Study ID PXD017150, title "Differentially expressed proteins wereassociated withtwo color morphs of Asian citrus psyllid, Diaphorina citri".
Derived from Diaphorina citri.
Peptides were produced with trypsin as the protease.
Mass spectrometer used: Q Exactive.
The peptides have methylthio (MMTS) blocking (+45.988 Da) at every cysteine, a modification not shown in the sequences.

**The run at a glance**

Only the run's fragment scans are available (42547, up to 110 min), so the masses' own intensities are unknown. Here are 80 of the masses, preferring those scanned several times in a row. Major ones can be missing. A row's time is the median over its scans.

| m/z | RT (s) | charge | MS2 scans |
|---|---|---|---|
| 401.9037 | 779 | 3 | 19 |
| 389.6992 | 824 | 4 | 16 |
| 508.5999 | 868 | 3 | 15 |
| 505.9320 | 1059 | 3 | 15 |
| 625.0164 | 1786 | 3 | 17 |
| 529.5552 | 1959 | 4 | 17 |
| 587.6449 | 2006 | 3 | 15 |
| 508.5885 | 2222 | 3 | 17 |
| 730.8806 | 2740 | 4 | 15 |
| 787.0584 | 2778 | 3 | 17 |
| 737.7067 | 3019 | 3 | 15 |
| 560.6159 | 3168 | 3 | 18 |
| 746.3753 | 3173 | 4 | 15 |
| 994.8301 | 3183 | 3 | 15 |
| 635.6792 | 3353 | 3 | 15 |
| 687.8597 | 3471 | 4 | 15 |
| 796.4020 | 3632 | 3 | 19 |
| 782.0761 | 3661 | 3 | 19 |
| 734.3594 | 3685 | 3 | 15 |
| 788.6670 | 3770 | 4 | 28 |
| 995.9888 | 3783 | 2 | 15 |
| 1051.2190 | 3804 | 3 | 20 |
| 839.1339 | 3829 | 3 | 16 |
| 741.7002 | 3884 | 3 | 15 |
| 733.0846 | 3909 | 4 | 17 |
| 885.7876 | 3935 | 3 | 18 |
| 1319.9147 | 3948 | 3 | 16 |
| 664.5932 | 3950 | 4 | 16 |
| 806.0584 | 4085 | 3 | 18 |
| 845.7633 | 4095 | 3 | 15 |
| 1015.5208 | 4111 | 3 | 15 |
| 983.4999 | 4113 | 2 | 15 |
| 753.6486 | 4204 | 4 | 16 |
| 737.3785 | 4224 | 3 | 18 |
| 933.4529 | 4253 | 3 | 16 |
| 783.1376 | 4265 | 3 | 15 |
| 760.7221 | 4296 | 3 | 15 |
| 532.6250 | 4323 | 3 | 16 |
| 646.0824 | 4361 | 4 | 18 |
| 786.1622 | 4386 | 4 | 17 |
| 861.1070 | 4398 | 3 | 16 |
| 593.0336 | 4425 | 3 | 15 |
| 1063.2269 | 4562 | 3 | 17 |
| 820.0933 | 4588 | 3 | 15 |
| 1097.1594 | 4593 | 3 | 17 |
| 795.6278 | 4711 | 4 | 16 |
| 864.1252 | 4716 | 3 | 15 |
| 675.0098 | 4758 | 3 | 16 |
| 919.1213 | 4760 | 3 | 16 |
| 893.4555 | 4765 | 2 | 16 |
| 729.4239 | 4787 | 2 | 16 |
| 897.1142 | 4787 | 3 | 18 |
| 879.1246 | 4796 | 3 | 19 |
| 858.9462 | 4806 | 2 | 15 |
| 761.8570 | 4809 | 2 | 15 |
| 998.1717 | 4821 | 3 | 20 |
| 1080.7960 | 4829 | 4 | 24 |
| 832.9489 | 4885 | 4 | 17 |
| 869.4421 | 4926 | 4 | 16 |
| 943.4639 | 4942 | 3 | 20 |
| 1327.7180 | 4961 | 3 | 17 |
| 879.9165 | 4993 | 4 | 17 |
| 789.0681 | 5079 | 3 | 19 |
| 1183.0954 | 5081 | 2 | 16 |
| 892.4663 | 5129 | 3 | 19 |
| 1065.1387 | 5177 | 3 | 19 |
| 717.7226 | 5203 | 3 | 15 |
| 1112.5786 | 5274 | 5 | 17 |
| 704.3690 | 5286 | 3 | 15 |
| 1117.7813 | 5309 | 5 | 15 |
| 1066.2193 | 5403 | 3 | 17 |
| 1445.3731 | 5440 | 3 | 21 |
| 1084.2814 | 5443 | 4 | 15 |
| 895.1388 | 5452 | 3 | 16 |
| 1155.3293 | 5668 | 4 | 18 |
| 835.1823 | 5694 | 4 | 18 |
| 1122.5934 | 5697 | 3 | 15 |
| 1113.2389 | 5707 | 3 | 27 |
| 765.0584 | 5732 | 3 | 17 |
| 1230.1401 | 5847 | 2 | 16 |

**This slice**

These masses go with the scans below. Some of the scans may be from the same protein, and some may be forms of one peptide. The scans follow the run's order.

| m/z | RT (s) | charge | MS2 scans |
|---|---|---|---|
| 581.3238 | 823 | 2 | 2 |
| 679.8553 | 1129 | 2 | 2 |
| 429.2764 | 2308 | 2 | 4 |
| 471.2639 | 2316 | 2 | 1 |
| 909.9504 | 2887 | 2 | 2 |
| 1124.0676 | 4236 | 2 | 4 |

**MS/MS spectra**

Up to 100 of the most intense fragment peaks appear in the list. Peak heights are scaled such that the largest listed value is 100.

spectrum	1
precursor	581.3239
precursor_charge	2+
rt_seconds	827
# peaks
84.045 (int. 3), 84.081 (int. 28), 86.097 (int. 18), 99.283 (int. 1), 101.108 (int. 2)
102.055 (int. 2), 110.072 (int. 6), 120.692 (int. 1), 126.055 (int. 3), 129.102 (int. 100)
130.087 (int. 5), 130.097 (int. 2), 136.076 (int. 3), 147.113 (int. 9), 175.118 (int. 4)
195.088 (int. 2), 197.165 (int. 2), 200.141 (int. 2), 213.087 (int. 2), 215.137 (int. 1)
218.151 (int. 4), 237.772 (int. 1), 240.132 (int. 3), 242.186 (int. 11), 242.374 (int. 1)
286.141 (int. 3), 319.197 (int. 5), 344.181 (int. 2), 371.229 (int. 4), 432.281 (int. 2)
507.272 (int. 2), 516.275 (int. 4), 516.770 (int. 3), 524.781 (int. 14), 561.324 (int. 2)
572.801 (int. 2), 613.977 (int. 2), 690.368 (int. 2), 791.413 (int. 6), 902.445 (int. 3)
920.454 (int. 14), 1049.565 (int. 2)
Potential peptides:
1) IKETEELTAK [99%]
Marked peaks: y1-H2O at 129.102; Imm-K-NH3 at 84.081; Imm-L/I at 86.097; y9 2+ at 524.781; y8 at 920.454; b2 at 242.186; y1 at 147.113; y7 at 791.413; y3 at 319.197; y1-NH3 at 130.087; b3 at 371.229; y2 at 218.151; Imm-E-H2O at 84.045; y8-H2O at 902.445; Imm-E at 102.055; y4 at 432.281; int ELT at 344.181; y5 at 561.324; y6 at 690.368; y2-H2O at 200.141; Imm-K at 101.108

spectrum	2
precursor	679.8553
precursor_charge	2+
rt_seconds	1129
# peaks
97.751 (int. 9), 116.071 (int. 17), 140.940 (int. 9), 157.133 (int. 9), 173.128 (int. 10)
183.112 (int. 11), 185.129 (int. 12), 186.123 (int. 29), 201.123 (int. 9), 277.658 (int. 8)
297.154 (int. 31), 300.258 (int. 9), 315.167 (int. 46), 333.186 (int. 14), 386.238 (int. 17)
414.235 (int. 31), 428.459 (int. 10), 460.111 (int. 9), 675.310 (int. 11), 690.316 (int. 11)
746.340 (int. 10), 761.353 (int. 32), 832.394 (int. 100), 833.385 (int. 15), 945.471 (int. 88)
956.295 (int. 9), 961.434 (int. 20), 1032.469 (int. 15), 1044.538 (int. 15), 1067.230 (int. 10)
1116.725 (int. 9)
Potential peptides:
1) VTNVIAANQDSAR [99%]
Marked peaks: y8 at 832.394; y9 at 945.471; b3 at 315.167; y7 at 761.353; b3-H2O at 297.154; b4 at 414.235; a4 at 386.238; y10 at 1044.538; y3 at 333.186; int IA at 185.129; b2-H2O at 183.112; y6 at 690.316; a2 at 173.128; b2 at 201.123; int IA-CO at 157.133

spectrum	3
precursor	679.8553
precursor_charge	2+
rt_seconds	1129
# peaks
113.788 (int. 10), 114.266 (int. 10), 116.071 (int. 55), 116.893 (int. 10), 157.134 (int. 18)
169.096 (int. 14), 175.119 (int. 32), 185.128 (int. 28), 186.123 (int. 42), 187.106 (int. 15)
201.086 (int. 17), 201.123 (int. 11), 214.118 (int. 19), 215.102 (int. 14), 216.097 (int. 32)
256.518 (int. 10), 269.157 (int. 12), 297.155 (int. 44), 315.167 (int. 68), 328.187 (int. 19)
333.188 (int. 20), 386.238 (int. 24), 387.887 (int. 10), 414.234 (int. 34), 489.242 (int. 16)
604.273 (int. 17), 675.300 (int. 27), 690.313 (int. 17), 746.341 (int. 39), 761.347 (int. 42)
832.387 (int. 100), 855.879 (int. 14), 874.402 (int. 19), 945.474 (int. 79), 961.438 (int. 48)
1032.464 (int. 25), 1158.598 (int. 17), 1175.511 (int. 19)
The same precursor as scan 2 and at about the same time. The peaks in common include scan 2's b2, b3, b4, y3, y6, y7, y8 and y9.
Potential peptides:
1) VTNVIAANQDSAR [99%]
Marked peaks: y8 at 832.387; y9 at 945.474; b3 at 315.167; b3-H2O at 297.155; int NV-CO at 186.123; y7 at 761.347; b4 at 414.234; y1 at 175.119; int TN at 216.097; int IA at 185.128; a4 at 386.238; y3 at 333.188; int NV at 214.118; int IA-CO at 157.134; y11 at 1158.598; y6 at 690.313; b2 at 201.123

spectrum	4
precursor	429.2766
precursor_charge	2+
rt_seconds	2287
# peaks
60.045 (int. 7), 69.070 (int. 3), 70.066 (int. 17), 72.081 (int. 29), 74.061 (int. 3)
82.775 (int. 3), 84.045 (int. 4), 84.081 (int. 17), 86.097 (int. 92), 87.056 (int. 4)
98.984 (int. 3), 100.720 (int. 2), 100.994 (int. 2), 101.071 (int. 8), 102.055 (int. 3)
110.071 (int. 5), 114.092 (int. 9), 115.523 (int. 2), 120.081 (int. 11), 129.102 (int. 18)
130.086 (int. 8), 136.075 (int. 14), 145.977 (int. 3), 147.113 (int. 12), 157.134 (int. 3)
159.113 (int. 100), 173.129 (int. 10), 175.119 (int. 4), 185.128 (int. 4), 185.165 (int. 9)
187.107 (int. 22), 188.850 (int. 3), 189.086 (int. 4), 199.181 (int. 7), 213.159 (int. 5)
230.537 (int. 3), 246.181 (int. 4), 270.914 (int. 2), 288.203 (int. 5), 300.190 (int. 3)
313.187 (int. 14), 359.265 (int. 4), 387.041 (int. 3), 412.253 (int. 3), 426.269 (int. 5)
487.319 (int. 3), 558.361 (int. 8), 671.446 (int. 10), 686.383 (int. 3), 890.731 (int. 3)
Potential peptides:
1) SVLAQLVK [99%]
Marked peaks: a2 at 159.113; Imm-L/I at 86.097; Imm-V at 72.081; b2 at 187.107; y1-H2O at 129.102; Imm-K-NH3 at 84.081; int LAQ at 313.187; y1 at 147.113; y6 at 671.446; int VL-CO at 185.165; y1-NH3 at 130.086; y5 at 558.361; Imm-Q at 101.071; a1 at 60.045; int LAQL at 426.269; int VL at 213.159; y2 at 246.181; y3 at 359.265; int LA at 185.128; Imm-Q-NH3 at 84.045; b3 at 300.190; y4 at 487.319; int VLAQ at 412.253; int LA-CO at 157.134

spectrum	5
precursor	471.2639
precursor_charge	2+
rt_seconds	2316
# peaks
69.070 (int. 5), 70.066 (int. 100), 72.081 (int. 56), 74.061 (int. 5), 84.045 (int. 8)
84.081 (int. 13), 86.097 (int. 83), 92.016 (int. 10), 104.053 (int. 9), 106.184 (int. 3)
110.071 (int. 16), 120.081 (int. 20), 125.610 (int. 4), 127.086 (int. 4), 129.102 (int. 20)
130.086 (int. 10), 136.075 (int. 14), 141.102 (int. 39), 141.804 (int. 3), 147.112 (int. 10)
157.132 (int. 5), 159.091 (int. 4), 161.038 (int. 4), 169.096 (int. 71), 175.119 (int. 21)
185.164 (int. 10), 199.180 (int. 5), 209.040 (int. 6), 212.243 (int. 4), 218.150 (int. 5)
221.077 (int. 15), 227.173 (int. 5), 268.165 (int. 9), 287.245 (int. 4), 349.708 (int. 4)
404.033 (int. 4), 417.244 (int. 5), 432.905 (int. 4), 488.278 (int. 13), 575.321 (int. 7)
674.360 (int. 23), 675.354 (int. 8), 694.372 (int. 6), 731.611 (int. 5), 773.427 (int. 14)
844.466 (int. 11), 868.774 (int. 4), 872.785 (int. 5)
Potential peptides:
1) PAVWALER [99%]
Marked peaks: Imm-P at 70.066; Imm-L/I at 86.097; b2 at 169.096; Imm-V at 72.081; a2 at 141.102; y5 at 674.360; y1 at 175.119; y6 at 773.427; y4 at 488.278; y7 at 844.466; b3 at 268.165; Imm-E-H2O at 84.045; y3 at 417.244; Imm-W at 159.091

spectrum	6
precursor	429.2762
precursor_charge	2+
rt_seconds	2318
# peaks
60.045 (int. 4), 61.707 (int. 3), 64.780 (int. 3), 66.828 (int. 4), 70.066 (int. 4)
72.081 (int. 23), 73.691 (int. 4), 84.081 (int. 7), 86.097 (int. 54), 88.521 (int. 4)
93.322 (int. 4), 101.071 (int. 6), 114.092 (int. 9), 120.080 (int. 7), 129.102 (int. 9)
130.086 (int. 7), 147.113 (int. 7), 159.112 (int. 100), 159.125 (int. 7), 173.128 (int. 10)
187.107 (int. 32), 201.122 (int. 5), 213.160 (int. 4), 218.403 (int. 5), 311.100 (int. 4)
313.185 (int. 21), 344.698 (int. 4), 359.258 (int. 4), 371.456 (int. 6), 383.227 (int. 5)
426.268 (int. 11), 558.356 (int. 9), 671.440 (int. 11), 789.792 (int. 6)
The same precursor as scan 4. Shared peaks include scan 4's b2, y1, y5 and y6.
Potential peptides:
1) SVLAQLVK [90%]
Marked peaks: a2 at 159.112; Imm-L/I at 86.097; b2 at 187.107; Imm-V at 72.081; int LAQ at 313.185; int LAQL at 426.268; y6 at 671.440; y1-H2O at 129.102; y5 at 558.356; y1 at 147.113; Imm-K-NH3 at 84.081; y1-NH3 at 130.086; Imm-Q at 101.071; a1 at 60.045; int VL at 213.160

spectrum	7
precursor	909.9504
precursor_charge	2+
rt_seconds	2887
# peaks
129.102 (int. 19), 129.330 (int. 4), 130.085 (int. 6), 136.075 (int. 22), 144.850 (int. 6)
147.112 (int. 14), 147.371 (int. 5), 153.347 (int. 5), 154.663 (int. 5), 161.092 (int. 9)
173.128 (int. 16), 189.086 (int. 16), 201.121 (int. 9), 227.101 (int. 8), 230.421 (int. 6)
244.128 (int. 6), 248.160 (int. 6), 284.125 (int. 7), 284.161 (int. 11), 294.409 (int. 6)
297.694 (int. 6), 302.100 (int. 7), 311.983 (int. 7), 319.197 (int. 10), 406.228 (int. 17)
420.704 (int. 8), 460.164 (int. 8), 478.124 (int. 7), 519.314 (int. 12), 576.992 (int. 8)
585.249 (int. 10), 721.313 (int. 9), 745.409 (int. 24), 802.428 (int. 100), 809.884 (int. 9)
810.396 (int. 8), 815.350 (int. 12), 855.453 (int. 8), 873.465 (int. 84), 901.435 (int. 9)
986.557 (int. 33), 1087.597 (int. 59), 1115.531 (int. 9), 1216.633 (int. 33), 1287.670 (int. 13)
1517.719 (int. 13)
Potential peptides:
1) TSLDDAETLAGPELSATK [99%]
Marked peaks: y8 at 802.428; y9 at 873.465; y11 at 1087.597; y12 at 1216.633; y10 at 986.557; y7 at 745.409; y1-H2O at 129.102; y4 at 406.228; b2 at 189.086; int SL-CO at 173.128; y1 at 147.112; y15 at 1517.719; y13 at 1287.670; y5 at 519.314; b3-H2O at 284.161; b6-H2O at 585.249; y3 at 319.197; a2 at 161.092; int SL at 201.121; precursor-NH3 2+ at 901.435; y9-H2O at 855.453; int PE at 227.101; int GPE at 284.125; int DDA at 302.100; y1-NH3 at 130.085; y2 at 248.160

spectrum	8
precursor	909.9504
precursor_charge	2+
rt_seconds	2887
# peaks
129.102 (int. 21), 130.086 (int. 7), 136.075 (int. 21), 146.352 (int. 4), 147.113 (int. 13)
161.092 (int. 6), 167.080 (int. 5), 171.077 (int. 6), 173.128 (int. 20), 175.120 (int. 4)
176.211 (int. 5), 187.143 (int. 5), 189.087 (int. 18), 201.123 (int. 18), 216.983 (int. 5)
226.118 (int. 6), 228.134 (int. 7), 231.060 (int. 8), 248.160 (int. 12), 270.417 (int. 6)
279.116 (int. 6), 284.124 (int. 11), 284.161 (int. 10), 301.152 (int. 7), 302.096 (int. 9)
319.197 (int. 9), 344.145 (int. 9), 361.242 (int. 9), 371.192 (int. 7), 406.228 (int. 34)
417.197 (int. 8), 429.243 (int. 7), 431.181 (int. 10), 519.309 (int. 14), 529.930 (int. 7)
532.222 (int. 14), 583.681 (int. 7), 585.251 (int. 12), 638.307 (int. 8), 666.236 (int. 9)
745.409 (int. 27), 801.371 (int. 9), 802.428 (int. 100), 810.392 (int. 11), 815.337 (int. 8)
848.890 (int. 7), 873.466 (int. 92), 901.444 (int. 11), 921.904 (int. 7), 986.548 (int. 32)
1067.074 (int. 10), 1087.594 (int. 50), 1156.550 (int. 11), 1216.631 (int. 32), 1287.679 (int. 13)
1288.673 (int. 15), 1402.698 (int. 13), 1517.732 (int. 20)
The same precursor as scan 7 and at about the same time. Shared peaks include scan 7's y7, y8, y9, y10, y11, y12, y13 and y15.
Potential peptides:
1) TSLDDAETLAGPELSATK [99%]
Marked peaks: y8 at 802.428; y9 at 873.466; y11 at 1087.594; y4 at 406.228; y10 at 986.548; y12 at 1216.631; y7 at 745.409; y1-H2O at 129.102; int SL-CO at 173.128; y15 at 1517.732; int SL at 201.123; b2 at 189.087; y13 isotope at 1288.673; b5 at 532.222; y5 at 519.309; y13 at 1287.679; y1 at 147.113; y14 at 1402.698; b6-H2O at 585.251; y2 at 248.160; precursor-NH3 2+ at 901.444; int GPE at 284.124; b3-H2O at 284.161; y3 at 319.197; int DDA at 302.096; int LDD at 344.145; b4 at 417.197; b8-H2O at 815.337; int DD at 231.060; y1-NH3 at 130.086; int AGP at 226.118; b2-H2O at 171.077; a2 at 161.092

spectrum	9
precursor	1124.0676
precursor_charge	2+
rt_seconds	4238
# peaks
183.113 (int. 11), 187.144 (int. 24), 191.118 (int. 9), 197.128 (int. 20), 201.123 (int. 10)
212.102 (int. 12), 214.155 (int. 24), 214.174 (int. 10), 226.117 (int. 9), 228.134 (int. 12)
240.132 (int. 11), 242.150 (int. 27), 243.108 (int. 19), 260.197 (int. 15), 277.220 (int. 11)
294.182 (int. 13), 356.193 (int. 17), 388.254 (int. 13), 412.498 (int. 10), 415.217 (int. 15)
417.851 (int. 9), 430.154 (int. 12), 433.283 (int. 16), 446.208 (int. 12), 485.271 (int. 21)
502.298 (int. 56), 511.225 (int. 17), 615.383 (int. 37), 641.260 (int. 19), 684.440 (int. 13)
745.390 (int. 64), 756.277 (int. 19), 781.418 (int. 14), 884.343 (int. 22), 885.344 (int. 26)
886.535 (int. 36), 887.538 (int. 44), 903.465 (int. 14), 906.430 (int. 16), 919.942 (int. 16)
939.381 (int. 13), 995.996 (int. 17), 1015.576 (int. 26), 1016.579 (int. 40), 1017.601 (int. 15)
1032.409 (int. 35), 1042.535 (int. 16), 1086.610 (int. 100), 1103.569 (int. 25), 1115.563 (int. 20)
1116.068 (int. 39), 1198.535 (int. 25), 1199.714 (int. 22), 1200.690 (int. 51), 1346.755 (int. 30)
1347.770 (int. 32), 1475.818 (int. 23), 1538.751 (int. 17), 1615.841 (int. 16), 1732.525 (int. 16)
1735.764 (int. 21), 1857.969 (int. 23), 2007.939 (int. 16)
Potential peptides:
1) QLCGPNNQFIAEGTLLNQLK [99%]
Marked peaks: y10 at 1086.610; y4 at 502.298; precursor-NH3 2+ isotope at 1116.068; y5 at 615.383; y8 at 886.535; y12 at 1346.755; b2 at 242.150; y9 at 1015.576; a2 at 214.155; b8-NH3 at 884.343; y4-NH3 at 485.271; precursor-NH3 2+ at 1115.563; b7-NH3 at 756.277; int LNQ at 356.193; y2 at 260.197; y3 at 388.254; b4-H2O at 430.154

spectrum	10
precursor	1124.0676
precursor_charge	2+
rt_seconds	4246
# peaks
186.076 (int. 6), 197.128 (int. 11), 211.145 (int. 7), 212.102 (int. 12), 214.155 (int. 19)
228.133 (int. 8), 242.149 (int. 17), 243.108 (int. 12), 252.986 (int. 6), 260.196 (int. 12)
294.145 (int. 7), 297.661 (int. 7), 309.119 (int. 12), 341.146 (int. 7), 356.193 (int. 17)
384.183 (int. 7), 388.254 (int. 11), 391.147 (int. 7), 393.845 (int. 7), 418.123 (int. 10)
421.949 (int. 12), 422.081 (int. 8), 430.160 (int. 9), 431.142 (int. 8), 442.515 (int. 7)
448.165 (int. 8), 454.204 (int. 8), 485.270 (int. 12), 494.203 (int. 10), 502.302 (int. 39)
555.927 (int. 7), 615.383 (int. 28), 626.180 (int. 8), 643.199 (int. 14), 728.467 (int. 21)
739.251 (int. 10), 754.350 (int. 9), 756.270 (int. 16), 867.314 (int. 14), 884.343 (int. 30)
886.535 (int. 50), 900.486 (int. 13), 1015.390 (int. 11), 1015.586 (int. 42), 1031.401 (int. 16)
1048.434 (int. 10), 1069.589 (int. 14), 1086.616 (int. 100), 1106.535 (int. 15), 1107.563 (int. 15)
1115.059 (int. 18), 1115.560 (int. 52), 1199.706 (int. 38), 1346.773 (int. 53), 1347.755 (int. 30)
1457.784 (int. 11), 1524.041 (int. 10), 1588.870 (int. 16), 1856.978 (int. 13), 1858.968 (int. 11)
The same precursor as scan 9 and at about the same time. Recurring here: that scan's y2, y3, y4, y5, y8, y9, y10 and y12.
Potential peptides:
1) QLCGPNNQFIAEGTLLNQLK [99%]
Marked peaks: y10 at 1086.616; y12 at 1346.773; precursor-NH3 2+ at 1115.560; y8 at 886.535; y9 at 1015.586; y4 at 502.302; y11 at 1199.706; b8-NH3 at 884.343; y5 at 615.383; y6 at 728.467; a2 at 214.155; precursor-H2O 2+ at 1115.059; int LNQ at 356.193; b2 at 242.149; y14 at 1588.870; b9-NH3 at 1031.401; y10-NH3 at 1069.589; y17 at 1856.978; y16 2+ at 900.486; int NQ at 243.108; y2 at 260.196; y4-NH3 at 485.270; int PN at 212.102; y13-NH3 at 1457.784; y3 at 388.254; int CGPN at 418.123; b9 at 1048.434; b4-H2O at 430.160; b4 at 448.165; b4-NH3 at 431.142; int LN at 228.133; int PNNQ at 454.204; b3 at 391.147

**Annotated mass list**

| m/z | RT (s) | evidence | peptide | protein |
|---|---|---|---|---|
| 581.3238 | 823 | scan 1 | IKETEELTAK | Laminin subunit alpha (A0A3Q0J7K8) |
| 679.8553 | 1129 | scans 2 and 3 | VTNVIAANQDSAR | Laminin subunit alpha (A0A3Q0J7K8) |
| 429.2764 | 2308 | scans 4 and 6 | SVLAQLVK | Uncharacterized protein LOC113469200 (A0A3Q0J728) |
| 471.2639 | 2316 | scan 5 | PAVWALER | Laminin subunit alpha (A0A3Q0J7K8) |
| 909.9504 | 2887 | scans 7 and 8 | TSLDDAETLAGPELSATK | Laminin subunit alpha (A0A3Q0J7K8) |
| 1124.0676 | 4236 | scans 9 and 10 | QLCGPNNQFIAEGTLLNQLK | Uncharacterized protein LOC113469200 (A0A3Q0J728) |

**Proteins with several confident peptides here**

- Scans 1, 2, 3, 5, 7 and 8: 4 peptides of Laminin subunit alpha (LOC103516182, A0A3Q0J7K8). These scans cover residues 52-59, 2837-2854, 2857-2869 and 3057-3066 of its 3801 residues.
- Scans 4, 6, 9 and 10: 2 peptides of Uncharacterized protein LOC113469200 (LOC113469200, A0A3Q0J728). These scans cover residues 20-39 and 52-59 of its 113 residues.